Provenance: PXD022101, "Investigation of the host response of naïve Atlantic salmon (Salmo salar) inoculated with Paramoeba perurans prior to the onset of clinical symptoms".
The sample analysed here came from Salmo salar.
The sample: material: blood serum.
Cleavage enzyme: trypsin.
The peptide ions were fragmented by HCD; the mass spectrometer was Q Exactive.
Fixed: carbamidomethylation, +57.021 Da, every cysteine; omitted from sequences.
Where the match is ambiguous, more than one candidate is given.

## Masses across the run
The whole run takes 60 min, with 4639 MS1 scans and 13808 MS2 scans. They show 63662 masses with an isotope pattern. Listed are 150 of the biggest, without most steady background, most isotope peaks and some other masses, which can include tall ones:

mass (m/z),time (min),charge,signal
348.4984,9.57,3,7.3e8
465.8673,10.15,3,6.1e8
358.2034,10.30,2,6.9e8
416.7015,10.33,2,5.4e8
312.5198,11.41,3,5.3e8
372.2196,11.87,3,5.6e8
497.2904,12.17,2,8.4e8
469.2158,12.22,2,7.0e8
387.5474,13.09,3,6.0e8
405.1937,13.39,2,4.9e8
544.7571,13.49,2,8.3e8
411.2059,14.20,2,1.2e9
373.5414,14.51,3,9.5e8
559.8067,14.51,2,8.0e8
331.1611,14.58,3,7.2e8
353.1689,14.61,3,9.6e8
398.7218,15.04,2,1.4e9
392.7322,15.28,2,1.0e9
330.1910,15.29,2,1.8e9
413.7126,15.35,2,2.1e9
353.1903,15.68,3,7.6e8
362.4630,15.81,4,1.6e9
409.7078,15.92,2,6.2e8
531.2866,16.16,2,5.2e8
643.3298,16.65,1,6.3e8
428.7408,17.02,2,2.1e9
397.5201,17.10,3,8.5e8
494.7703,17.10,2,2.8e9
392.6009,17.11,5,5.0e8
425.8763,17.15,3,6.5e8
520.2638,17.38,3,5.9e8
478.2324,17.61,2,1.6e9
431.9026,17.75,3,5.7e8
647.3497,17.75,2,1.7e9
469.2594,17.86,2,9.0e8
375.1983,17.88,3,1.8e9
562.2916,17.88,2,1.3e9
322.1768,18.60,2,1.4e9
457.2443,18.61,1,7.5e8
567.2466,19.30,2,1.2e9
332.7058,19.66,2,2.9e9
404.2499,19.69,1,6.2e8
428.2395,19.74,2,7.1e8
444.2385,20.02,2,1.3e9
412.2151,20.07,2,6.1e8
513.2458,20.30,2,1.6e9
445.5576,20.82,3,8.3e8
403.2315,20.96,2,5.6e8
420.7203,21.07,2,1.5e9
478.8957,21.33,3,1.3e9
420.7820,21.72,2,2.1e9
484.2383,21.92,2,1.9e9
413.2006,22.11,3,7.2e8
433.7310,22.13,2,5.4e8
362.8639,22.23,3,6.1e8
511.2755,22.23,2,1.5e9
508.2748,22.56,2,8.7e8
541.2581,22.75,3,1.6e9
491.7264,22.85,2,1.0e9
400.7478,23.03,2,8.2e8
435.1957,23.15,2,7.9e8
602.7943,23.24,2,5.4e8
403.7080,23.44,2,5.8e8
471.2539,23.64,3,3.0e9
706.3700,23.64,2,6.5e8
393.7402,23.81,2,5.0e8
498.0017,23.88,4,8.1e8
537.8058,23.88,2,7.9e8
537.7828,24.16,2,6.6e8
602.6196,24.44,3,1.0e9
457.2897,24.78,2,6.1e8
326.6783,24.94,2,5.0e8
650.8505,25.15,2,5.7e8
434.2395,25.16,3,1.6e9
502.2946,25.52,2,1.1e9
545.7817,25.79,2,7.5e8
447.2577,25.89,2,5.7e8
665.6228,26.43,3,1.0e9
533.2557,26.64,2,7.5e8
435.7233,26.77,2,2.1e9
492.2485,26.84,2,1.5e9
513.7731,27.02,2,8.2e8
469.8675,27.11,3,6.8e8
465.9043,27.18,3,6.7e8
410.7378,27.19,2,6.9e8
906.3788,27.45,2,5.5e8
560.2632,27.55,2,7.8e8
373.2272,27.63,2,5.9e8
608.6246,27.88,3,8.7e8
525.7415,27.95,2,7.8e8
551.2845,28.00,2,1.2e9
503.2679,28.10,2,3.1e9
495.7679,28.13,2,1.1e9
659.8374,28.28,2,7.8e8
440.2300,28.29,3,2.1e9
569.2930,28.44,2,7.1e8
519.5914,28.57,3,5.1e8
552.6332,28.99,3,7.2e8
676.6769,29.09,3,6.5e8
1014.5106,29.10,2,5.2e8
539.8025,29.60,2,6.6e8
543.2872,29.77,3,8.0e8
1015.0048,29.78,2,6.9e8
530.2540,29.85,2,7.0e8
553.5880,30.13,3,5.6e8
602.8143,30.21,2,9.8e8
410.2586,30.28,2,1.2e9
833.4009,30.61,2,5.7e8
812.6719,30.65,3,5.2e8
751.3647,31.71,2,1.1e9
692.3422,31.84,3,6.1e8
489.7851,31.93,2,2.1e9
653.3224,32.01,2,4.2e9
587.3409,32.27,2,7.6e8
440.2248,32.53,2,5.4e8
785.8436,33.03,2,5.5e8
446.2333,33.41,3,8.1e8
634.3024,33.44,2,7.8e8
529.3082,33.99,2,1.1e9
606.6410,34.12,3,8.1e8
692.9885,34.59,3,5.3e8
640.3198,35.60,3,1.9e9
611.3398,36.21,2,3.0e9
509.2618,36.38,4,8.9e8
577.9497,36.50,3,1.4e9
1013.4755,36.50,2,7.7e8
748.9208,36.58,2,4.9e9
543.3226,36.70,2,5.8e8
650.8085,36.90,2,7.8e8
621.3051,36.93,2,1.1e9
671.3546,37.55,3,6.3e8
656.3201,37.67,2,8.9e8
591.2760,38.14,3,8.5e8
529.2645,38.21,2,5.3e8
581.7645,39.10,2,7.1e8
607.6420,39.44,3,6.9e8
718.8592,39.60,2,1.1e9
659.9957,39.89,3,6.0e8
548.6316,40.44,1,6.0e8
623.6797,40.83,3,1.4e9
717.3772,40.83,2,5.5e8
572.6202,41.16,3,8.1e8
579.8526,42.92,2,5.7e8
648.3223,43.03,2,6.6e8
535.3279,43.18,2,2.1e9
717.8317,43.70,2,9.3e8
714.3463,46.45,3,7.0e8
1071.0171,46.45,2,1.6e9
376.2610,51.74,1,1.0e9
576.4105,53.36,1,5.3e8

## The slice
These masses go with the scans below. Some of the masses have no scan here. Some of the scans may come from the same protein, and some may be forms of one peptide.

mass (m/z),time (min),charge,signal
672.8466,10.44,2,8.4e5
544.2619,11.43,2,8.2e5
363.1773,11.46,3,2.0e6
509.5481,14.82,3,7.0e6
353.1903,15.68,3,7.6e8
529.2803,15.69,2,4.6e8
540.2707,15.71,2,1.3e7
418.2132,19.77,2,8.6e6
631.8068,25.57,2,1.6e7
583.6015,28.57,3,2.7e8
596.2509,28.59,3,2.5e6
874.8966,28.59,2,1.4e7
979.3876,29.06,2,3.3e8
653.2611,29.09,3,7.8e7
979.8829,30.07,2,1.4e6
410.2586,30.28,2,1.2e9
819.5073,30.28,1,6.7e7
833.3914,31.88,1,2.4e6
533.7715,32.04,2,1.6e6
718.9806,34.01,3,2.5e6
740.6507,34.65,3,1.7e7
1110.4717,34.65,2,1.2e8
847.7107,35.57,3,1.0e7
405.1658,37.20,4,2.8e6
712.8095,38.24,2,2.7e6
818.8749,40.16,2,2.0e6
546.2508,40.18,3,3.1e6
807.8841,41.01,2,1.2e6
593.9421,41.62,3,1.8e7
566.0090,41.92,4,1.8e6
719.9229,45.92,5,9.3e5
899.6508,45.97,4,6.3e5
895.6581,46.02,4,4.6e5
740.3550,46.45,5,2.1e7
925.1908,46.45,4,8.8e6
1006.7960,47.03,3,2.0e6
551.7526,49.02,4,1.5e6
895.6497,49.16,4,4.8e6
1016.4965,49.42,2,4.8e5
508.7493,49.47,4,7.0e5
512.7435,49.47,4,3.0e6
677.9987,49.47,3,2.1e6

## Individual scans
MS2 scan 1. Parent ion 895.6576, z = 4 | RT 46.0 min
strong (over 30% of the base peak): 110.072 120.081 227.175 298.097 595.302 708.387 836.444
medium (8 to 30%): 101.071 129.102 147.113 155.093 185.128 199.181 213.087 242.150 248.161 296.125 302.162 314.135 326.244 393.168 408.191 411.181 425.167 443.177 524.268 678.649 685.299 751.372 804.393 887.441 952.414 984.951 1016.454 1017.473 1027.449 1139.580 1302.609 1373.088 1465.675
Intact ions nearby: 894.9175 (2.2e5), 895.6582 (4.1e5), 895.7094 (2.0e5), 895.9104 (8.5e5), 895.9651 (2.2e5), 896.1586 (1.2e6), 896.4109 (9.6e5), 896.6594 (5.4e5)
Shortlist:
1. HCILAIQPDTEFTPPELDASSFHM(+15.99)GPELCTK plus a sodium ion in place of a proton (+21.982 Da), site not determined (very low)
From: Albumin 2 (alb2, Q03156) (or a close relative), if the peptide is right
Peak identities: 101.07 is imm Q, 110.07 is imm H, 120.08 is imm F, 129.10 is y(1)-H2O, 147.11 is y(1), 185.13 is LA internal, 199.18 is IL-CO internal, 227.18 is IL internal, 242.15 is IQ internal, 248.16 is y(2), 298.10 is b(2), 393.17 is b(3)-H2O, 408.19 is y(3), 411.18 is b(3), 524.27 is b(4), 595.30 is b(5), 708.39 is b(6), 804.39 is y(7), 836.44 is b(7), 1016.45 is y(18)^2

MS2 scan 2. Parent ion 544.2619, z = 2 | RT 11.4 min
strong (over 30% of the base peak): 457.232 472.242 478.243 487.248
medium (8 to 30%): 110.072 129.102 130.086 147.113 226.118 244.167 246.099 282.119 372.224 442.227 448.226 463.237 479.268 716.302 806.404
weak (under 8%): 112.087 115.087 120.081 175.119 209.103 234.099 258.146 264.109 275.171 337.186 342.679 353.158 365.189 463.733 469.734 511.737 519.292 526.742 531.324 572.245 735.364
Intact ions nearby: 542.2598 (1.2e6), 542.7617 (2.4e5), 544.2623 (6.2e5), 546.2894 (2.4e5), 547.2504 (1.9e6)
Shortlist:
1. GSHASEFPQK (high)
From: C-type lectin domain-containing protein (LOC106565579, A0A1S3LBJ3)
Peak identities: 110.07 is imm H, 120.08 is imm F, 129.10 is y(1)-H2O, 130.09 is y(1)-NH3, 147.11 is y(1), 258.15 is y(2)-NH3, 264.11 is b(3)-H2O, 275.17 is y(2), 282.12 is b(3), 353.16 is b(4), 372.22 is y(3), 519.29 is y(4), 716.30 is b(7), 735.36 is y(6), 806.40 is y(7)

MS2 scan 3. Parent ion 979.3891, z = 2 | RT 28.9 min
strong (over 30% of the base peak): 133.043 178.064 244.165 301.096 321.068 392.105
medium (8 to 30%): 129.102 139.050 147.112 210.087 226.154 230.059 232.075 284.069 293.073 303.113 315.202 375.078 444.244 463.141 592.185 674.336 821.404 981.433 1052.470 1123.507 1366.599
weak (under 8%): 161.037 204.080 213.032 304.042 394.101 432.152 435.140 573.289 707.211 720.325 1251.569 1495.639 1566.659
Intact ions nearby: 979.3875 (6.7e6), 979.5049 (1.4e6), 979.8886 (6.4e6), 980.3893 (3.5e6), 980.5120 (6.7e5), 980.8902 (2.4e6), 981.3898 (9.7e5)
Shortlist:
1. CCAAEDQAACFTEEAPK (high)
From: Albumin 2 (alb2, Q03156) (or a close relative)
Peak identities: 129.10 is y(1)-H2O, 133.04 is a(1), 147.11 is y(1), 204.08 is CA-CO internal, 226.15 is y(2)-H2O, 232.08 is CA internal, 244.17 is y(2), 293.07 is a(2), 303.11 is CAA internal, 315.20 is y(3), 321.07 is b(2), 392.11 is b(3), 432.15 is CAAE internal, 444.24 is y(4), 463.14 is b(4), 573.29 is y(5), 592.19 is b(5), 674.34 is y(6), 707.21 is b(6), 821.40 is y(7), 981.43 is y(8), 1052.47 is y(9), 1123.51 is y(10), 1251.57 is y(11), 1366.60 is y(12), 1495.64 is y(13), 1566.66 is y(14)

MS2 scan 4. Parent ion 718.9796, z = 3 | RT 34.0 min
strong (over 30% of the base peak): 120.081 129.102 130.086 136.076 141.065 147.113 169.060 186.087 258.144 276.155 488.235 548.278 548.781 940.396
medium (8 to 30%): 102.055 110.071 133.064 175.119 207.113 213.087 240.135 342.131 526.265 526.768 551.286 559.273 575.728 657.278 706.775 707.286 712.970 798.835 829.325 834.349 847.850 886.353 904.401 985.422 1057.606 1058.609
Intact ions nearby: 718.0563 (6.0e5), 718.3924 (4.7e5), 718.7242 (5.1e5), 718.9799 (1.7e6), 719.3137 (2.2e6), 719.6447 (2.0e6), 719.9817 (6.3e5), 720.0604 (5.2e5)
Shortlist:
1. ANPDRCDGIEFDAIAPDEK, carrying a sodium ion in place of a proton (+21.982 Da) at an undetermined site (low)
From: Hemopexin (hpxb, A0A1S3MVQ2), if the peptide is right
Peak identities: 102.06 is imm E, 120.08 is imm F, 129.10 is y(1)-H2O, 130.09 is y(1)-NH3, 147.11 is y(1), 169.06 is b(2)-NH3, 186.09 is b(2), 213.09 is PD internal, 258.14 is y(2)-H2O, 276.16 is y(2), 342.13 is PDE internal, 488.24 is y(4), 559.27 is y(5), 706.78 is b(12)^2, 712.97 is precursor-H2O^3, 798.84 is b(14)^2, 829.33 is b(7), 834.35 is b(15)^2, 886.35 is b(8), 940.40 is b(17)^2, 985.42 is y(17)^2

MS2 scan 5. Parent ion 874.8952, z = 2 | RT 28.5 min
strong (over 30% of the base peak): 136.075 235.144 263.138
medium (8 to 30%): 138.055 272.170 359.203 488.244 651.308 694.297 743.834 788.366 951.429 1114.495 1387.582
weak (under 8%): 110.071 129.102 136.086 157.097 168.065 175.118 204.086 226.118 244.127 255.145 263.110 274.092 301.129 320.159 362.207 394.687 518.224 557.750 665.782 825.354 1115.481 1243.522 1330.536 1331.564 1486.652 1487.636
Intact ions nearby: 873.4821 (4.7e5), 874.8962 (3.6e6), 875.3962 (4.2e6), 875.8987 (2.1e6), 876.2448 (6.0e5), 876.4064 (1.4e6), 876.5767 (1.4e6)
Shortlist:
1. VYVGSEYYHYESPR (high)
From: Hemopexin (hpxb, A0A1S3MVQ2)
Peak identities: 110.07 is imm H, 129.10 is VG-CO internal, 136.08 is imm Y, 157.10 is VG internal, 175.12 is y(1), 226.12 is VGS-H2O internal, 235.14 is a(2), 244.13 is VGS internal, 255.15 is y(2)-NH3, 263.14 is b(2), 272.17 is y(2), 301.13 is YH internal, 320.16 is YVG internal, 359.20 is y(3), 362.21 is b(3), 488.24 is y(4), 557.75 is y(8)^2, 651.31 is y(5), 665.78 is y(10)^2, 694.30 is y(11)^2, 743.83 is y(12)^2, 788.37 is y(6), 825.35 is y(13)^2, 951.43 is y(7), 1114.50 is y(8), 1243.52 is y(9), 1387.58 is y(11), 1486.65 is y(12)

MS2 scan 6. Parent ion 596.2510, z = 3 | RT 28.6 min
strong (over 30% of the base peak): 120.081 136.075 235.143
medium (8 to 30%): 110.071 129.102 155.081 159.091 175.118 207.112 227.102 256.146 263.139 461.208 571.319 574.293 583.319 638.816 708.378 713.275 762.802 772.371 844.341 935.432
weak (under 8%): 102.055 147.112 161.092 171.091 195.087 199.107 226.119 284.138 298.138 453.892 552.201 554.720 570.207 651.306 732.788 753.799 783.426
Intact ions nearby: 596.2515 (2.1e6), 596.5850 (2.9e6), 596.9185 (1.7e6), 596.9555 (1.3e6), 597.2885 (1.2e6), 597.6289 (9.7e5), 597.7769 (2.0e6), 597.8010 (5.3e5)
Shortlist:
1. VYVGSEYYHYESPR with a calcium ion in place of two protons (+37.947 Da) (unlocalised) (low)
From: Hemopexin (hpxb, A0A1S3MVQ2), if the peptide is right
Peak identities: 102.06 is imm E, 110.07 is imm H, 136.08 is imm Y, 175.12 is y(1), 235.14 is a(2), 263.14 is b(2), 651.31 is y(5), 713.28 is y(11)^2, 753.80 is y(12)-H2O^2, 762.80 is y(12)^2, 844.34 is y(13)^2

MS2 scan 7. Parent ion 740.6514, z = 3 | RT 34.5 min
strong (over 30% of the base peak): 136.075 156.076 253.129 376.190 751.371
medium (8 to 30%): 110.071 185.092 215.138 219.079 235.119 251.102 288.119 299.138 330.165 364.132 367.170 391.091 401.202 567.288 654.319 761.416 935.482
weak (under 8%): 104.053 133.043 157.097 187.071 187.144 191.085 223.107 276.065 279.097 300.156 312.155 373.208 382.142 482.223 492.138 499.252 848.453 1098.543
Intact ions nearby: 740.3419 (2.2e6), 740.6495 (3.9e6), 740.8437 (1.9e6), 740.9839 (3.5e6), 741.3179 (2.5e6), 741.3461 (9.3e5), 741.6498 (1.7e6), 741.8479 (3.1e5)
Shortlist:
1. LTDAIDATCDDYDPSSINPH (fairly high)
From: Albumin 2 (alb2, Q03156) (or a close relative)
Peak identities: 110.07 is imm H, 133.04 is imm C(cam), 136.08 is imm Y, 156.08 is y(1), 157.10 is PS-CO internal, 185.09 is PS internal, 187.07 is DA internal, 187.14 is a(2), 215.14 is b(2), 235.12 is y(2)-H2O, 251.10 is DY-CO internal, 253.13 is y(2), 276.07 is CD internal, 279.10 is DY internal, 288.12 is TDA internal, 300.16 is DAI internal, 312.16 is b(3)-H2O, 330.17 is b(3), 367.17 is y(3), 373.21 is a(4), 376.19 is y(7)^2, 391.09 is CDD internal, 401.20 is b(4), 492.14 is TCDD internal, 499.25 is PSSIN internal, 567.29 is y(5), 654.32 is y(6), 751.37 is y(7)

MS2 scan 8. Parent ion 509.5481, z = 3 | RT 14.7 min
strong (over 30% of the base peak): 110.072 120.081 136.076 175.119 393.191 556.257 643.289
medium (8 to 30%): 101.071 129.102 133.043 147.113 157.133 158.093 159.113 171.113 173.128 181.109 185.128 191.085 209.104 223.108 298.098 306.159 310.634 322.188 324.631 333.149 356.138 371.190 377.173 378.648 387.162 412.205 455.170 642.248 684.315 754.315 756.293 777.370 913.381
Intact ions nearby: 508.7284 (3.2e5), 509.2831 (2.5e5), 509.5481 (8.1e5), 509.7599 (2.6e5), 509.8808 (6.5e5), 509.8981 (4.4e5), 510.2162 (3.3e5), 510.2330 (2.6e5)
Shortlist:
1. IAHCCNQSYSMR (high)
From: Albumin 2 (alb2, Q03156) (or a close relative)
Peak identities: 101.07 is imm Q, 110.07 is imm H, 133.04 is imm C(cam), 136.08 is imm Y, 157.13 is a(2), 158.09 is y(1)-NH3, 175.12 is y(1), 181.11 is AH-CO internal, 185.13 is b(2), 209.10 is AH internal, 298.10 is HC internal, 306.16 is y(2), 322.19 is b(3), 377.17 is y(6)-H2O^2, 378.65 is b(6)^2, 393.19 is y(3), 556.26 is y(4), 642.25 is b(5), 643.29 is y(5), 754.32 is y(6)-NH3, 756.29 is b(6)

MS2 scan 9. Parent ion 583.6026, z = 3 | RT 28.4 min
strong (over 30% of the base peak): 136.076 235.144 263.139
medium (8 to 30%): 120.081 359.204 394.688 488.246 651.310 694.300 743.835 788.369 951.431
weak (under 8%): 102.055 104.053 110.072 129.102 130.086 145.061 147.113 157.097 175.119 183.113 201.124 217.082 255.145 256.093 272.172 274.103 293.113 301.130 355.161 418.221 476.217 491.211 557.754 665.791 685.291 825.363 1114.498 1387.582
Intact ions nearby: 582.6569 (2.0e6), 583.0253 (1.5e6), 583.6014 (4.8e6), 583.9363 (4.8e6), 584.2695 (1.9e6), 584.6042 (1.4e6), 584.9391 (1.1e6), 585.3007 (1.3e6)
Same neutral mass as scan 5, at another charge and at about the same time. Recurring here: that scan's y(7), y(8), y(8)^2, y(10)^2, y(11), y(11)^2, y(12)^2 and y(13)^2.
Shortlist:
1. VYVGSEYYHYESPR (high)
From: Hemopexin (hpxb, A0A1S3MVQ2)
Peak identities: 102.06 is imm E, 110.07 is imm H, 129.10 is VG-CO internal, 136.08 is imm Y, 145.06 is GS internal, 157.10 is VG internal, 175.12 is y(1), 217.08 is SE internal, 235.14 is a(2), 255.15 is y(2)-NH3, 256.09 is GSE-H2O internal, 263.14 is b(2), 272.17 is y(2), 274.10 is GSE internal, 293.11 is EY internal, 301.13 is YH internal, 359.20 is y(3), 394.69 is y(6)^2, 476.22 is y(7)^2, 488.25 is y(4), 557.75 is y(8)^2, 651.31 is y(5), 665.79 is y(10)^2, 685.29 is y(11)-H2O^2, 694.30 is y(11)^2, 743.84 is y(12)^2, 788.37 is y(6), 825.36 is y(13)^2, 951.43 is y(7), 1114.50 is y(8), 1387.58 is y(11)

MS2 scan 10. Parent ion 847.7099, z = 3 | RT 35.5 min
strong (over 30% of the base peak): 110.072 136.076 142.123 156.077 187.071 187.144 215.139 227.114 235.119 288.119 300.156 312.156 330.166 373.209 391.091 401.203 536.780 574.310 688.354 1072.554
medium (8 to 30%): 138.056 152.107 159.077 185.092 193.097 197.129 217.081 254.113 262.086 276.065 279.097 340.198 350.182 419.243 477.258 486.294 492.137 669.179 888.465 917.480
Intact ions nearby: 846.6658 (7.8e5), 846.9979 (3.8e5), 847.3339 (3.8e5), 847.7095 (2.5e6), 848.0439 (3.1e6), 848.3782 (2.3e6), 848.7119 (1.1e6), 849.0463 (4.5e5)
Compared with scan 7, the neutral mass is about 321.18 Da heavier. Shared peaks include that scan's b(2), b(3), b(4) and y(1). Shifted by that mass, divided by the ion's charge: scan 7's y(2) to 574.31 (y(5) here), y(3) to 688.35 (y(6) here), y(5) to 888.47 (y(8) here), y(7) to 1072.55 (y(10) here), y(7)^2 to 536.78 (y(10)^2 here).
Shortlist:
1. LTDAIDATCDDYDPSSINPHIAH (high)
From: Albumin 2 (alb2, Q03156) (or a close relative)
Peak identities: 110.07 is imm H, 136.08 is imm Y, 156.08 is y(1), 159.08 is DA-CO internal, 185.09 is PS internal, 187.07 is DA internal, 187.14 is a(2), 197.13 is b(2)-H2O, 215.14 is b(2), 217.08 is TD internal, 227.11 is y(2), 235.12 is PH internal, 262.09 is TC internal, 276.07 is CD internal, 279.10 is DY internal, 288.12 is TDA internal, 300.16 is DAI internal, 312.16 is b(3)-H2O, 330.17 is b(3), 340.20 is y(3), 373.21 is a(4), 391.09 is CDD internal, 401.20 is b(4), 419.24 is PHIA internal, 477.26 is y(4), 492.14 is TCDD internal, 536.78 is y(10)^2, 574.31 is y(5), 688.35 is y(6), 888.47 is y(8), 1072.55 is y(10)

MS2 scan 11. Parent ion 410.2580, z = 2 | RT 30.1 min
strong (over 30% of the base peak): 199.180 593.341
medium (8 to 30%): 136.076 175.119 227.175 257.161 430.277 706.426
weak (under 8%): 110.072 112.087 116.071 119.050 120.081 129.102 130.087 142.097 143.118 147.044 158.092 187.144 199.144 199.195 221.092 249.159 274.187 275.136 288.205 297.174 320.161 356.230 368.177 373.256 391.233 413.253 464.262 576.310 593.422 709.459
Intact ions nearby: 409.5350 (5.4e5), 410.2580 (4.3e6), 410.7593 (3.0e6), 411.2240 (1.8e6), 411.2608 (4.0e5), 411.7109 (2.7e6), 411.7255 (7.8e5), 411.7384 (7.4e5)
Shortlist:
1. LLYGVVR (high)
From: Albumin 2 (alb2, Q03156) (or a close relative)
Peak identities: 112.09 is imm R-NH3, 136.08 is imm Y, 158.09 is y(1)-NH3, 175.12 is y(1), 199.14 is VV internal, 199.18 is a(2), 221.09 is YG internal, 227.18 is b(2), 257.16 is y(2)-NH3, 274.19 is y(2), 297.17 is y(5)^2, 320.16 is YGV internal, 356.23 is y(3)-NH3, 373.26 is y(3), 413.25 is y(4)-NH3, 430.28 is y(4), 576.31 is y(5)-NH3, 593.34 is y(5), 706.43 is y(6)

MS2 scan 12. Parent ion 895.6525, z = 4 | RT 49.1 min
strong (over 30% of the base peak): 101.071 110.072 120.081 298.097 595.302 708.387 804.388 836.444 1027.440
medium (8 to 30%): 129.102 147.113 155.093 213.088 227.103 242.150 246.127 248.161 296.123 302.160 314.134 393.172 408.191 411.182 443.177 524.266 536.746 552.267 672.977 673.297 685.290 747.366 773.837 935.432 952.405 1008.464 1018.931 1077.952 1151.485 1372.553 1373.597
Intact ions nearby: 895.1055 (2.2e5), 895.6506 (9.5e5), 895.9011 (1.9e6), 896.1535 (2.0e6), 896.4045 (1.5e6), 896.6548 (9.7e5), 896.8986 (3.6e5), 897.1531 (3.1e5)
Shortlist: no peptide assigned

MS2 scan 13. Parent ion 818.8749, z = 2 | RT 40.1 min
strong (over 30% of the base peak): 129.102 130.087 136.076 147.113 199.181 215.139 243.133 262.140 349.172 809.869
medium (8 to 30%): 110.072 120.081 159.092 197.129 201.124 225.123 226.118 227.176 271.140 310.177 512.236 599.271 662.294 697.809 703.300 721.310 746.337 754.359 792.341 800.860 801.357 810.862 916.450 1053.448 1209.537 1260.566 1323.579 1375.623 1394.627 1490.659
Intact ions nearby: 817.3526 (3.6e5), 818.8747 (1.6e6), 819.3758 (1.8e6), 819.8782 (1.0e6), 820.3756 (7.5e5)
Shortlist:
1. ELANGVDAVFSYSDK with a sodium ion in place of a proton (+21.982 Da) (unlocalised) (fairly high)
From: Hemopexin (hpxb, A0A1S3MVQ2)
Peak identities: 120.08 is imm F, 129.10 is y(1)-H2O, 130.09 is y(1)-NH3, 136.08 is imm Y, 147.11 is y(1), 215.14 is a(2), 225.12 is b(2)-H2O, 243.13 is b(2), 262.14 is y(2), 271.14 is NGV internal, 349.17 is y(3), 512.24 is y(4), 599.27 is y(5), 662.29 is y(12)^2, 697.81 is y(13)^2, 703.30 is b(7)-H2O, 721.31 is b(7), 746.34 is y(6), 754.36 is y(14)^2, 792.34 is b(8), 809.87 is precursor-H2O^2, 916.45 is y(8), 1053.45 is y(9), 1209.54 is y(11), 1323.58 is y(12), 1375.62 is b(13), 1394.63 is y(13), 1490.66 is b(14)

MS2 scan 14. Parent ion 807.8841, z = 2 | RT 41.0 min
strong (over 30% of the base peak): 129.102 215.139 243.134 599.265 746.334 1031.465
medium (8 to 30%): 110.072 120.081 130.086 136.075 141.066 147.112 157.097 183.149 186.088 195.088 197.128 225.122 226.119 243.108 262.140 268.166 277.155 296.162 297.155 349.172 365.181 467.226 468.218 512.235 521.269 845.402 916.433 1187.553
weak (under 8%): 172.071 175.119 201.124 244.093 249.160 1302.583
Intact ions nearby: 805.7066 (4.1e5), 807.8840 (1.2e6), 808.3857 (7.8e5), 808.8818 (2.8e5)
Against scan 13, this peptide measures about 21.98 Da lighter. Shared peaks include scan 13's b(2), y(1), y(2), y(3), y(4), y(5), y(6) and y(8). Shifted by that mass: that scan's y(9) to 1031.47, y(11) to 1187.55.
Shortlist:
1. ELANGVDAVFSYSDK (high)
From: Hemopexin (hpxb, A0A1S3MVQ2)
Peak identities: 120.08 is imm F, 129.10 is y(1)-H2O, 130.09 is y(1)-NH3, 136.08 is imm Y, 147.11 is y(1), 157.10 is GV internal, 172.07 is NG internal, 186.09 is AN internal, 215.14 is a(2), 225.12 is b(2)-H2O, 243.11 is ANG internal, 243.13 is b(2), 262.14 is y(2), 296.16 is b(3)-H2O, 349.17 is y(3), 467.23 is b(5)-H2O, 512.24 is y(4), 599.27 is y(5), 746.33 is y(6), 845.40 is y(7), 916.43 is y(8), 1031.47 is y(9), 1187.55 is y(11)

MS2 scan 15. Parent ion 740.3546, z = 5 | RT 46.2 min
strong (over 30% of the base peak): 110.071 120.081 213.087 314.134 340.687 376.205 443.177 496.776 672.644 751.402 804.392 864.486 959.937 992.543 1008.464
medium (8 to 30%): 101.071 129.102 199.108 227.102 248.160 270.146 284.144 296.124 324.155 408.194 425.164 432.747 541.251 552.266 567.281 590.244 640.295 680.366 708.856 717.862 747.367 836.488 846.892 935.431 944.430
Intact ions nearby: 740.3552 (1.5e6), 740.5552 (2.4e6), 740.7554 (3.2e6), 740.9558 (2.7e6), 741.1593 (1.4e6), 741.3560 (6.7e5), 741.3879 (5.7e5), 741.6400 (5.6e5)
Shortlist:
1. RHCILAIQPDTEFTPPELDASSFHMGPELCTK (fairly high)
From: Albumin 2 (alb2, Q03156) (or a close relative)
Peak identities: 101.07 is imm Q, 110.07 is imm H, 120.08 is imm F, 129.10 is y(1)-H2O, 199.11 is TP internal, 213.09 is PD internal, 227.10 is PE internal, 248.16 is y(2), 284.14 is b(4)^2, 296.12 is PDT-H2O internal, 314.13 is PDT internal, 324.16 is PPE internal, 340.69 is b(5)^2, 376.21 is b(6)^2, 408.19 is y(3), 432.75 is b(7)^2, 443.18 is PDTE internal, 496.78 is b(8)^2, 552.27 is PPELD internal, 567.28 is b(4), 590.24 is PDTEF internal, 640.30 is y(17)^3, 672.64 is y(18)^3, 680.37 is b(5), 708.86 is b(12)-H2O^2, 717.86 is b(12)^2, 747.37 is y(6), 751.40 is b(6), 804.39 is y(7), 836.49 is a(7), 846.89 is y(15)^2, 864.49 is b(7), 935.43 is y(8), 959.94 is y(17)^2, 992.54 is b(8), 1008.46 is y(18)^2

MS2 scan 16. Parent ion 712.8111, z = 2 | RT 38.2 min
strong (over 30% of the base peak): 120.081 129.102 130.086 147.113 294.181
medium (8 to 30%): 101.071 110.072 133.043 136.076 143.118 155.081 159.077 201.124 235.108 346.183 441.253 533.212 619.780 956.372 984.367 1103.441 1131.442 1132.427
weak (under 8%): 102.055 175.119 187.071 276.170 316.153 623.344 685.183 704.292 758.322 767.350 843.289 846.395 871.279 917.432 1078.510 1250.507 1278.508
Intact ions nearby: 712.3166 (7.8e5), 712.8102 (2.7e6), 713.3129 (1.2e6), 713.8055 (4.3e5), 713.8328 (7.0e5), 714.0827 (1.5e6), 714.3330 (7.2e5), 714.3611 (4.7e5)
Shortlist:
1. GECNSDSVLFFK, carrying a sodium ion in place of a proton (+21.982 Da) at an undetermined site (fairly high)
From: Hemopexin (hpxb, A0A1S3MVQ2)
Peak identities: 102.06 is imm E, 120.08 is imm F, 129.10 is y(1)-H2O, 130.09 is y(1)-NH3, 133.04 is imm C(cam), 147.11 is y(1), 159.08 is a(2), 187.07 is b(2), 276.17 is y(2)-H2O, 294.18 is y(2), 441.25 is y(3), 619.78 is y(10)^2, 685.18 is b(6), 704.29 is precursor-NH3^2, 843.29 is a(8), 871.28 is b(8), 956.37 is a(9), 984.37 is b(9), 1078.51 is y(9), 1103.44 is a(10), 1131.44 is b(10), 1250.51 is a(11), 1278.51 is b(11)

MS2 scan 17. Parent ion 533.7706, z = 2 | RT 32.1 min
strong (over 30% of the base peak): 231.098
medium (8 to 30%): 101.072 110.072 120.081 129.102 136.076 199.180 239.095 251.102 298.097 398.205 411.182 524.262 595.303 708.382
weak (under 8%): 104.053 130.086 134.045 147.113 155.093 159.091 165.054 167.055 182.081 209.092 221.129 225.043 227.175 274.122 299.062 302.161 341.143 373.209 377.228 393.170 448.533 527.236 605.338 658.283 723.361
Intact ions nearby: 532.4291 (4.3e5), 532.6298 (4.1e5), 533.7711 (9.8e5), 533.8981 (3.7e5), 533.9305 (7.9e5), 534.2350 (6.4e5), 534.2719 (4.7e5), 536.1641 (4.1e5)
Shortlist:
1. HCILAIQPD (high)
From: Albumin 2 (alb2, Q03156) (or a close relative)
Peak identities: 101.07 is imm Q, 110.07 is imm H, 134.05 is y(1), 199.18 is IL-CO internal, 227.18 is IL internal, 231.10 is y(2), 274.12 is CI internal, 298.10 is b(2), 341.14 is y(3)-H2O, 393.17 is b(3)-H2O, 411.18 is b(3), 524.26 is b(4), 595.30 is b(5), 708.38 is b(6)

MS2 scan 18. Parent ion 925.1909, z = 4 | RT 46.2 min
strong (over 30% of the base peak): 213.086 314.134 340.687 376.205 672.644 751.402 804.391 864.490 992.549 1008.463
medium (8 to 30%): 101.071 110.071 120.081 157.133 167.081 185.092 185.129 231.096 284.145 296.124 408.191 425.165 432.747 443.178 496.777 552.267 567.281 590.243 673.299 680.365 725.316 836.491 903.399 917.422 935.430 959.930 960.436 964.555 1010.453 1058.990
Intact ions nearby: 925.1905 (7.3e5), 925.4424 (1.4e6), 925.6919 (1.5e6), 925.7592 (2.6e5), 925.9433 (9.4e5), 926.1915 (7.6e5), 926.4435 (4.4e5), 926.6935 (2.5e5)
The same neutral mass as scan 15, in a different charge state and at about the same time. Shared peaks include that scan's b(8), b(8)^2, y(3), y(7), y(8), y(17)^2, y(18)^2 and y(18)^3.
Shortlist:
1. RHCILAIQPDTEFTPPELDASSFHMGPELCTK (fairly high)
From: Albumin 2 (alb2, Q03156) (or a close relative)
Peak identities: 101.07 is imm Q, 110.07 is imm H, 120.08 is imm F, 157.13 is LA-CO internal, 185.09 is PD-CO internal, 185.13 is LA internal, 213.09 is PD internal, 231.10 is TE internal, 284.15 is b(4)^2, 296.12 is PDT-H2O internal, 314.13 is PDT internal, 340.69 is b(5)^2, 376.21 is b(6)^2, 408.19 is y(3), 432.75 is b(7)^2, 443.18 is PDTE internal, 496.78 is b(8)^2, 552.27 is PPELD internal, 567.28 is b(4), 590.24 is PDTEF internal, 672.64 is y(18)^3, 680.37 is b(5), 751.40 is b(6), 804.39 is y(7), 836.49 is a(7), 864.49 is b(7), 917.42 is y(8)-H2O, 935.43 is y(8), 959.93 is y(17)^2, 960.44 is y(17)^2+i, 964.56 is a(8), 992.55 is b(8), 1008.46 is y(18)^2, 1058.99 is y(19)^2

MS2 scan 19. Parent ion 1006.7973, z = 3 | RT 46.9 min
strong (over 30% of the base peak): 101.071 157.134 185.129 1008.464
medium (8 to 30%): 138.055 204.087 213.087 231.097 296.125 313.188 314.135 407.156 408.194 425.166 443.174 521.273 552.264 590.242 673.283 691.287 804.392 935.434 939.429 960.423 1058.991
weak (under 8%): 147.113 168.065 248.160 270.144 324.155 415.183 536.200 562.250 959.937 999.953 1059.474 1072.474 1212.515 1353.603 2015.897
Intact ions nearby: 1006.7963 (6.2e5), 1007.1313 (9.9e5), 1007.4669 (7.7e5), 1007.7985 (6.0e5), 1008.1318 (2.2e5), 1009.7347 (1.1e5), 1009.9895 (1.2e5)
Compared with scan 18, the neutral mass is about 679.36 Da lighter. Shared peaks include scan 18's y(3), y(7), y(8), y(17)^2, y(18)^2 and y(19)^2. Moved by the same mass: that scan's b(7) to 185.13 (b(2) here), b(8) to 313.19 (b(3) here).
Shortlist:
1. AIQPDTEFTPPELDASSFHMGPELCTK (fairly high)
From: Albumin 2 (alb2, Q03156) (or a close relative)
Peak identities: 101.07 is imm Q, 147.11 is y(1), 157.13 is a(2), 185.13 is b(2), 213.09 is PD internal, 231.10 is TE internal, 248.16 is y(2), 296.13 is PDT-H2O internal, 313.19 is b(3), 314.14 is PDT internal, 324.16 is PPE internal, 408.19 is y(3), 443.17 is PDTE internal, 521.27 is y(4), 552.26 is PPELD internal, 590.24 is PDTEF internal, 804.39 is y(7), 935.43 is y(8), 959.94 is y(17)^2, 999.95 is y(18)-NH3^2, 1008.46 is y(18)^2, 1058.99 is y(19)^2, 1353.60 is y(24)^2

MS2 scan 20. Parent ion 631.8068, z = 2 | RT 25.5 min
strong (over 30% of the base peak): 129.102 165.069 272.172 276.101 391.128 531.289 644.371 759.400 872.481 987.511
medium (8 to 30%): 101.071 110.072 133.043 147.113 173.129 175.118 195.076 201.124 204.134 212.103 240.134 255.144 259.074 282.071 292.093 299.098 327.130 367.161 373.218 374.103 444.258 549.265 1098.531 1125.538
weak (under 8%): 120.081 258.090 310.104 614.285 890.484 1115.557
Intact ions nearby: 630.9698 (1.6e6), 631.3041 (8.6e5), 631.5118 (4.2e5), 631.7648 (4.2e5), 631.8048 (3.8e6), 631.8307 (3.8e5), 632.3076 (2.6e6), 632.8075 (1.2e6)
Shortlist:
1. M(+15.99)QDIDLSATPR (high)
From: Hemopexin (hpxb, A0A1S3MVQ2)
Peak identities: 101.07 is imm Q, 173.13 is LS-CO internal, 175.12 is y(1), 201.12 is LS internal, 212.10 is b(2)-CH4SO, 255.14 is y(2)-NH3, 258.09 is b(2)-H2O, 259.07 is b(2)-NH3, 272.17 is y(2), 276.10 is b(2), 327.13 is b(3)-CH4SO, 373.22 is y(3), 374.10 is b(3)-NH3, 391.13 is b(3), 444.26 is y(4), 531.29 is y(5), 644.37 is y(6), 759.40 is y(7), 872.48 is y(8), 987.51 is y(9), 1098.53 is y(10)-NH3, 1115.56 is y(10)

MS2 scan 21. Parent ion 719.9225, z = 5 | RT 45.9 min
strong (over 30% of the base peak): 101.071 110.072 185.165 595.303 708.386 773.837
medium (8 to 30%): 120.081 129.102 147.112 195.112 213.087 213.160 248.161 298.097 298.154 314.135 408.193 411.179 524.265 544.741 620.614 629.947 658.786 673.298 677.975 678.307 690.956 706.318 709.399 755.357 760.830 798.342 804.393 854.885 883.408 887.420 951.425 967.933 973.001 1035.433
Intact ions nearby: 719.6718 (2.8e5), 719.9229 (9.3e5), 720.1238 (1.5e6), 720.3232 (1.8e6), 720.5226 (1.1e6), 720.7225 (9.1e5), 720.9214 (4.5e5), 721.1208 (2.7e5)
Relative to scan 15, this peptide measures about 102.16 Da lighter. The peaks in common include scan 15's y(2), y(3) and y(7).
Shortlist:
1. HCILAIQPDTEFTPPELDASSFHM(+15.99)GPELCTK with a calcium ion in place of two protons (+37.947 Da); the site is not settled (fairly high)
From: Albumin 2 (alb2, Q03156) (or a close relative)
Peak identities: 101.07 is imm Q, 110.07 is imm H, 120.08 is imm F, 129.10 is y(1)-H2O, 147.11 is y(1), 195.11 is PP internal, 248.16 is y(2), 298.10 is b(2), 298.15 is b(5)^2, 408.19 is y(3), 411.18 is b(3), 524.27 is b(4), 544.74 is y(9)^2, 595.30 is b(5), 658.79 is b(11)^2, 677.98 is y(18)^3, 678.31 is y(18)^3+i, 708.39 is b(6), 773.84 is b(13)-H2O^2, 798.34 is y(14)^2, 804.39 is y(7), 854.89 is y(15)^2, 951.43 is y(8), 967.93 is y(17)^2

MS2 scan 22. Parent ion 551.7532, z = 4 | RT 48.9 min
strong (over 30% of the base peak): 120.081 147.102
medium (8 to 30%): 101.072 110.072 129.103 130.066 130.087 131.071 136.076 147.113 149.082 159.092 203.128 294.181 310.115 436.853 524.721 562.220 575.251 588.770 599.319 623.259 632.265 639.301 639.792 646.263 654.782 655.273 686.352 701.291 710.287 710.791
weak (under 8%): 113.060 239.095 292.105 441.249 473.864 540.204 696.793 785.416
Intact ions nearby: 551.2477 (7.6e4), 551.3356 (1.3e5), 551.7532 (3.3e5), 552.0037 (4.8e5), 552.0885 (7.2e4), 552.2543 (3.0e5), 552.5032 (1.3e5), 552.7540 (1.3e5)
Shortlist: no peptide assigned

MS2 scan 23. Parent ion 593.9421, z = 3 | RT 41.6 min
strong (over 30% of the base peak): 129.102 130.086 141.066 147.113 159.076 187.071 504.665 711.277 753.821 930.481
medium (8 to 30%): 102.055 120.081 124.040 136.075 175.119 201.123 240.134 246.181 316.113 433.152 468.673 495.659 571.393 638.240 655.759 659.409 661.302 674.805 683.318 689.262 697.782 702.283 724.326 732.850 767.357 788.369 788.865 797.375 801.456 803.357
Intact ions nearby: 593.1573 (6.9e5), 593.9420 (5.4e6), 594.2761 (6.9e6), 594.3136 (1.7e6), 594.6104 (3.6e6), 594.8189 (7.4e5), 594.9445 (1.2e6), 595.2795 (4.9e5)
Shortlist:
1. GEEVYNYDIATQLVK, carrying a calcium ion in place of two protons (+37.947 Da) at an undetermined site (low)
From: Hemopexin (hpxb, A0A1S3MVQ2), if the peptide is right
Peak identities: 102.06 is imm E, 129.10 is y(1)-H2O, 130.09 is y(1)-NH3, 136.08 is imm Y, 147.11 is y(1), 159.08 is a(2), 187.07 is b(2), 246.18 is y(2), 316.11 is b(3), 659.41 is y(6), 674.81 is y(11)-NH3^2, 683.32 is y(11)^2, 732.85 is y(12)^2, 788.37 is y(13)-H2O^2, 788.87 is y(13)-NH3^2, 797.38 is y(13)^2

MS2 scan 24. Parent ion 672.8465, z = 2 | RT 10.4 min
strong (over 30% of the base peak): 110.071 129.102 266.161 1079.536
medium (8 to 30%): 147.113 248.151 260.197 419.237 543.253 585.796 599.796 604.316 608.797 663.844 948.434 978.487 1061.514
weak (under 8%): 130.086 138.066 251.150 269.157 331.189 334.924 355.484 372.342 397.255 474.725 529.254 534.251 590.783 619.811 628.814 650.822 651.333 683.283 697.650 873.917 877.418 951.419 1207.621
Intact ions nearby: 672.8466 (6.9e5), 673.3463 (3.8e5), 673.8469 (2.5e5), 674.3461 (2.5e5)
Shortlist:
1. HKTTITEDHLK, carrying a sodium ion in place of a proton (+21.982 Da) at an undetermined site (fairly high)
From: Albumin 2 (alb2, Q03156) (or a close relative)
Peak identities: 110.07 is imm H, 129.10 is y(1)-H2O, 130.09 is y(1)-NH3, 147.11 is y(1), 248.15 is b(2)-H2O, 251.15 is HL internal, 260.20 is y(2), 266.16 is b(2), 397.26 is y(3), 474.73 is b(8)^2, 534.25 is b(9)-H2O^2, 543.25 is b(9)^2, 599.80 is b(10)^2, 604.32 is y(10)^2, 663.84 is precursor-H2O^2, 948.43 is b(8), 978.49 is y(8), 1061.51 is y(9)-H2O, 1079.54 is y(9), 1207.62 is y(10)

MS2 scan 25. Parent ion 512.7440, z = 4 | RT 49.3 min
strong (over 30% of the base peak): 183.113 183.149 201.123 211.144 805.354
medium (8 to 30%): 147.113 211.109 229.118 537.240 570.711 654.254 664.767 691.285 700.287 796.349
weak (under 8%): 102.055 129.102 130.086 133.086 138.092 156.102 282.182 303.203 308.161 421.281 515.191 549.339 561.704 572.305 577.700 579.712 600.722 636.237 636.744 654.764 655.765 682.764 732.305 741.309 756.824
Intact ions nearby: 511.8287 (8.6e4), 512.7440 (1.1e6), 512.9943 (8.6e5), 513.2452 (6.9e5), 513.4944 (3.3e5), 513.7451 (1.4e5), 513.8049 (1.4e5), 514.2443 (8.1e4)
Shortlist:
1. EVPLPIAGIEAGMCGPDGVK with a potassium ion in place of a proton (+37.956 Da) (unlocalised) (low)
From: Hemopexin (hpxb, A0A1S3MVQ2), if the peptide is right
Peak identities: 102.06 is a(1), 129.10 is y(1)-H2O, 130.09 is y(1)-NH3, 147.11 is y(1), 183.15 is PL-CO internal, 201.12 is a(2), 211.11 is b(2)-H2O, 211.14 is PL internal, 229.12 is b(2), 282.18 is PIA internal, 303.20 is y(3), 308.16 is b(3)-H2O, 421.28 is PLPI internal, 549.34 is PLPIAG internal, 570.71 is y(11)-H2O^2, 572.31 is y(6), 579.71 is y(11)^2, 655.77 is y(13)-H2O^2, 664.77 is y(13)^2, 691.29 is y(14)-H2O^2, 700.29 is y(14)^2, 756.82 is y(15)^2, 796.35 is y(16)-H2O^2, 805.35 is y(16)^2

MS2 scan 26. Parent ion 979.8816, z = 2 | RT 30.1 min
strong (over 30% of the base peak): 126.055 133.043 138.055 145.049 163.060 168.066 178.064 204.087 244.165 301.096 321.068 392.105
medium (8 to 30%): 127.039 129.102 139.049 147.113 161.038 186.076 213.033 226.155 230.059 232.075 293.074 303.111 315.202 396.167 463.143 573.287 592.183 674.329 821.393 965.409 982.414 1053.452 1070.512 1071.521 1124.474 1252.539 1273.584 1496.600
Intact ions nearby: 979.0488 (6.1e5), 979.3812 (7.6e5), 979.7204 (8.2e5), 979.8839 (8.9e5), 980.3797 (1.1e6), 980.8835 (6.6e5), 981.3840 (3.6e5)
Shortlist: not identified

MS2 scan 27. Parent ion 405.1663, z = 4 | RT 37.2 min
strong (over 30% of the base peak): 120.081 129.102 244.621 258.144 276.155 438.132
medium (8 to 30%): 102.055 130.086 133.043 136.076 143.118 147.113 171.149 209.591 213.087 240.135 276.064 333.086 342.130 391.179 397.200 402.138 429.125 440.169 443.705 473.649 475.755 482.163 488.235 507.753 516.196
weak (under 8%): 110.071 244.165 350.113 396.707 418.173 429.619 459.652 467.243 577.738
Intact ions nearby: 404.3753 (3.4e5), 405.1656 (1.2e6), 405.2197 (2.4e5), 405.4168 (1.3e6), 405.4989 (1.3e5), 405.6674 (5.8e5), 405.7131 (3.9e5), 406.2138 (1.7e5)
Shortlist:
1. CDGIEFDAIAPDEK + a calcium ion in place of two protons (+37.947 Da) (site open) (low)
From: Hemopexin (hpxb, A0A1S3MVQ2), if the peptide is right
Peak identities: 102.06 is imm E, 120.08 is imm F, 129.10 is y(1)-H2O, 130.09 is y(1)-NH3, 133.04 is a(1), 147.11 is y(1), 213.09 is PD internal, 244.62 is y(4)^2, 258.14 is y(2)-H2O, 276.06 is b(2), 276.16 is y(2), 333.09 is b(3), 342.13 is PDE internal, 391.18 is y(3), 440.17 is y(8)-NH3^2, 488.24 is y(4), 577.74 is y(10)-H2O^2

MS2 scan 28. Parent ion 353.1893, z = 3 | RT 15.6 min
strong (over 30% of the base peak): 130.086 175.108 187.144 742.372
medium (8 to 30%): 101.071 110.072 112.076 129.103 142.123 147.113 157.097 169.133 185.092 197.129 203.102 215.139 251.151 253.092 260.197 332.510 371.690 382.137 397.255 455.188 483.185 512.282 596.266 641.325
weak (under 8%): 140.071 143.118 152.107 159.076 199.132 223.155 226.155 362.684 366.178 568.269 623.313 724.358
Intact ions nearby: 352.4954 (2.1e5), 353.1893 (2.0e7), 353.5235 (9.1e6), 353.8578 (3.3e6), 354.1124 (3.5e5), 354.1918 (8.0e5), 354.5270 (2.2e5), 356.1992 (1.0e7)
Relative to scan 24, this peptide measures about 287.13 Da lighter. Shared peaks include scan 24's y(1), y(2) and y(3).
Shortlist:
1. TTITEDHLK (high)
From: Albumin 2 (alb2, Q03156) (or a close relative)
Peak identities: 110.07 is imm H, 129.10 is y(1)-H2O, 130.09 is y(1)-NH3, 147.11 is y(1), 175.11 is a(2), 185.09 is b(2)-H2O, 187.14 is TI-CO internal, 197.13 is TI-H2O internal, 199.13 is y(3)^2, 203.10 is b(2), 215.14 is TI internal, 223.16 is HL-CO internal, 251.15 is HL internal, 253.09 is DH internal, 260.20 is y(2), 362.68 is y(6)-H2O^2, 366.18 is DHL internal, 371.69 is y(6)^2, 382.14 is EDH internal, 397.26 is y(3), 483.19 is TEDH internal, 512.28 is y(4), 623.31 is y(5)-H2O, 641.33 is y(5), 724.36 is y(6)-H2O, 742.37 is y(6)

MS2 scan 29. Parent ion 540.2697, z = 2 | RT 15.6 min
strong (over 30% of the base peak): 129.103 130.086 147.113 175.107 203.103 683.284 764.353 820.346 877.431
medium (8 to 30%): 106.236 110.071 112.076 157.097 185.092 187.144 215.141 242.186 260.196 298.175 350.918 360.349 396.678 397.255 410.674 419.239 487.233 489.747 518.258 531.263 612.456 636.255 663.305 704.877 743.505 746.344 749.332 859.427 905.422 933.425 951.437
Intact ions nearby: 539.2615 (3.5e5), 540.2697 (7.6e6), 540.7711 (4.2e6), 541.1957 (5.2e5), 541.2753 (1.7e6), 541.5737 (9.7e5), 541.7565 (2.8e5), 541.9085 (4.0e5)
Compared with scan 28, this peptide measures about 21.98 Da heavier. The peaks in common include that scan's b(2), y(1), y(2) and y(3). Moved by the same mass: that scan's y(5) to 663.31, y(6) to 764.35.
Shortlist:
1. TTITEDHLK + a sodium ion in place of a proton (+21.982 Da) (site open) (fairly high)
From: Albumin 2 (alb2, Q03156) (or a close relative)
Peak identities: 110.07 is imm H, 129.10 is y(1)-H2O, 130.09 is y(1)-NH3, 147.11 is y(1), 175.11 is a(2), 185.09 is b(2)-H2O, 187.14 is TI-CO internal, 203.10 is b(2), 215.14 is TI internal, 242.19 is y(2)-H2O, 260.20 is y(2), 298.18 is b(3)-H2O, 397.26 is y(3), 410.67 is b(7)^2, 489.75 is y(8)^2, 531.26 is precursor-H2O^2, 663.31 is y(5), 683.28 is b(6), 746.34 is y(6)-H2O, 764.35 is y(6), 820.35 is b(7), 859.43 is y(7)-H2O, 877.43 is y(7), 933.43 is b(8)

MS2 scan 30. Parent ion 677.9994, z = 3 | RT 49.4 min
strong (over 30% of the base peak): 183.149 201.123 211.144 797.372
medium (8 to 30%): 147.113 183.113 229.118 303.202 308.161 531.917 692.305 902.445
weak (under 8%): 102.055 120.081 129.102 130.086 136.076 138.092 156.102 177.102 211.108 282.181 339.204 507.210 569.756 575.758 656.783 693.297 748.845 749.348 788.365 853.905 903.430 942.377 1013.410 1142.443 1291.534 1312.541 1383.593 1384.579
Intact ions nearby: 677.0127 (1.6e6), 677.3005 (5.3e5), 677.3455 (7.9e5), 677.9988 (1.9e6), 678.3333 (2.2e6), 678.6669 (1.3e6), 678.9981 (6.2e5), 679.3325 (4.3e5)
Shortlist:
1. EVPLPIAGIEAGMCGPDGVK, carrying a sodium ion in place of a proton (+21.982 Da) at an undetermined site (fairly high)
From: Hemopexin (hpxb, A0A1S3MVQ2)
Peak identities: 102.06 is a(1), 129.10 is y(1)-H2O, 130.09 is y(1)-NH3, 147.11 is y(1), 183.15 is PL-CO internal, 201.12 is a(2), 211.11 is b(2)-H2O, 211.14 is PL internal, 229.12 is b(2), 282.18 is PIA internal, 303.20 is y(3), 308.16 is b(3)-H2O, 339.20 is PIAG internal, 507.21 is y(10)^2, 656.78 is y(13)^2, 692.31 is y(14)^2, 748.85 is y(15)^2, 749.35 is y(15)^2+i, 788.37 is y(16)-H2O^2, 797.37 is y(16)^2, 853.91 is y(17)^2, 902.45 is y(18)^2, 942.38 is y(9), 1013.41 is y(10), 1142.44 is y(11), 1312.54 is y(13), 1383.59 is y(14)

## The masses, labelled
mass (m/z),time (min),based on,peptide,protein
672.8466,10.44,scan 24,HKTTITEDHLK with a sodium ion in place of a proton (+21.982 Da) (unlocalised),alb2 (or a close relative)
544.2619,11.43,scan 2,GSHASEFPQK,C-type lectin domain-containing protein (A0A1S3LBJ3)
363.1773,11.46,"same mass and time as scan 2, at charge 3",GSHASEFPQK,C-type lectin domain-containing protein (A0A1S3LBJ3)
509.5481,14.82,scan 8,IAHCCNQSYSMR,alb2 (or a close relative)
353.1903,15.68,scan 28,TTITEDHLK,alb2 (or a close relative)
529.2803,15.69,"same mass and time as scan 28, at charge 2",TTITEDHLK,alb2 (or a close relative)
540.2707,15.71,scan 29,TTITEDHLK with a sodium ion in place of a proton (+21.982 Da); the site is not settled,alb2 (or a close relative)
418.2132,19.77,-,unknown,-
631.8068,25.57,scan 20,M(+15.99)QDIDLSATPR,hpxb
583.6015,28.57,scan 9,VYVGSEYYHYESPR,hpxb
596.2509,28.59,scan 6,VYVGSEYYHYESPR with a calcium ion in place of two protons (+37.947 Da) (unlocalised) (only a guess),"hpxb, if the peptide is right"
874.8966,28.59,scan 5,VYVGSEYYHYESPR,hpxb
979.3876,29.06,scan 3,CCAAEDQAACFTEEAPK,alb2 (or a close relative)
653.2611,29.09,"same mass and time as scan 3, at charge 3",CCAAEDQAACFTEEAPK,alb2 (or a close relative)
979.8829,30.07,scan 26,unknown,-
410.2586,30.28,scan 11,LLYGVVR,alb2 (or a close relative)
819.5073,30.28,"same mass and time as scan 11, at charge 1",LLYGVVR,alb2 (or a close relative)
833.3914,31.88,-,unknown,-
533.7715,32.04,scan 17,HCILAIQPD,alb2 (or a close relative)
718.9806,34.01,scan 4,ANPDRCDGIEFDAIAPDEK with a sodium ion in place of a proton (+21.982 Da) (unlocalised) (only a guess),"hpxb, if the peptide is right"
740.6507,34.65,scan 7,LTDAIDATCDDYDPSSINPH,alb2 (or a close relative)
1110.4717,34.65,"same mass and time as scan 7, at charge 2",LTDAIDATCDDYDPSSINPH,alb2 (or a close relative)
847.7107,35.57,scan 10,LTDAIDATCDDYDPSSINPHIAH,alb2 (or a close relative)
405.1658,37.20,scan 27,CDGIEFDAIAPDEK with a calcium ion in place of two protons (+37.947 Da); the site is not settled (only a guess),"hpxb, if the peptide is right"
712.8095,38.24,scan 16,GECNSDSVLFFK + a sodium ion in place of a proton (+21.982 Da) (site open),hpxb
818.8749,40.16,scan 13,"ELANGVDAVFSYSDK and a sodium ion in place of a proton (+21.982 Da), position not fixed by the fragments",hpxb
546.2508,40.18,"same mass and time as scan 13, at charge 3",ELANGVDAVFSYSDK with a sodium ion in place of a proton (+21.982 Da) (unlocalised),hpxb
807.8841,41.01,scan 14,ELANGVDAVFSYSDK,hpxb
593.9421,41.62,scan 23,"GEEVYNYDIATQLVK, carrying a calcium ion in place of two protons (+37.947 Da) at an undetermined site (only a guess)","hpxb, if the peptide is right"
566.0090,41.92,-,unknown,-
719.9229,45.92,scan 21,HCILAIQPDTEFTPPELDASSFHM(+15.99)GPELCTK + a calcium ion in place of two protons (+37.947 Da) (site open),alb2 (or a close relative)
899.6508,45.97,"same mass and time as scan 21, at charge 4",HCILAIQPDTEFTPPELDASSFHM(+15.99)GPELCTK + a calcium ion in place of two protons (+37.947 Da) (site open),alb2 (or a close relative)
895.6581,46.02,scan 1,HCILAIQPDTEFTPPELDASSFHM(+15.99)GPELCTK with a sodium ion in place of a proton (+21.982 Da); the site is not settled (only a guess),"alb2 (or a close relative), if the peptide is right"
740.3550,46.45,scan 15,RHCILAIQPDTEFTPPELDASSFHMGPELCTK,alb2 (or a close relative)
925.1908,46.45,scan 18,RHCILAIQPDTEFTPPELDASSFHMGPELCTK,alb2 (or a close relative)
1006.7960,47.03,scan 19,AIQPDTEFTPPELDASSFHMGPELCTK,alb2 (or a close relative)
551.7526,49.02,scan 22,unknown,-
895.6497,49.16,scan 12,unknown,-
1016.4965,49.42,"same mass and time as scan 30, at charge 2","EVPLPIAGIEAGMCGPDGVK plus a sodium ion in place of a proton (+21.982 Da), site not determined",hpxb
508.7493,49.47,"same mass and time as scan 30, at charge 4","EVPLPIAGIEAGMCGPDGVK, carrying a sodium ion in place of a proton (+21.982 Da) at an undetermined site",hpxb
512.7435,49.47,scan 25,"EVPLPIAGIEAGMCGPDGVK, carrying a potassium ion in place of a proton (+37.956 Da) at an undetermined site (only a guess)","hpxb, if the peptide is right"
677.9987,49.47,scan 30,EVPLPIAGIEAGMCGPDGVK with a sodium ion in place of a proton (+21.982 Da); the site is not settled,hpxb

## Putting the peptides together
- Scans 3, 7, 8, 10, 11, 15, 17, 18, 19, 21, 24, 28 and 29: 11 peptides of Albumin 2 (alb2, Q03156). These scans cover residues 476-539, 551-568 and 581-597 of its 608 residues. Each could also come from a close relative. Scan 1 may belong here too.
- Scans 5, 9, 13, 14, 16, 20 and 30: 5 peptides of Hemopexin (hpxb, A0A1S3MVQ2). These scans cover residues 161-172, 297-311, 369-379 and 384-417 of its 440 residues. Scans 4, 6, 23, 25 and 27 may belong here too.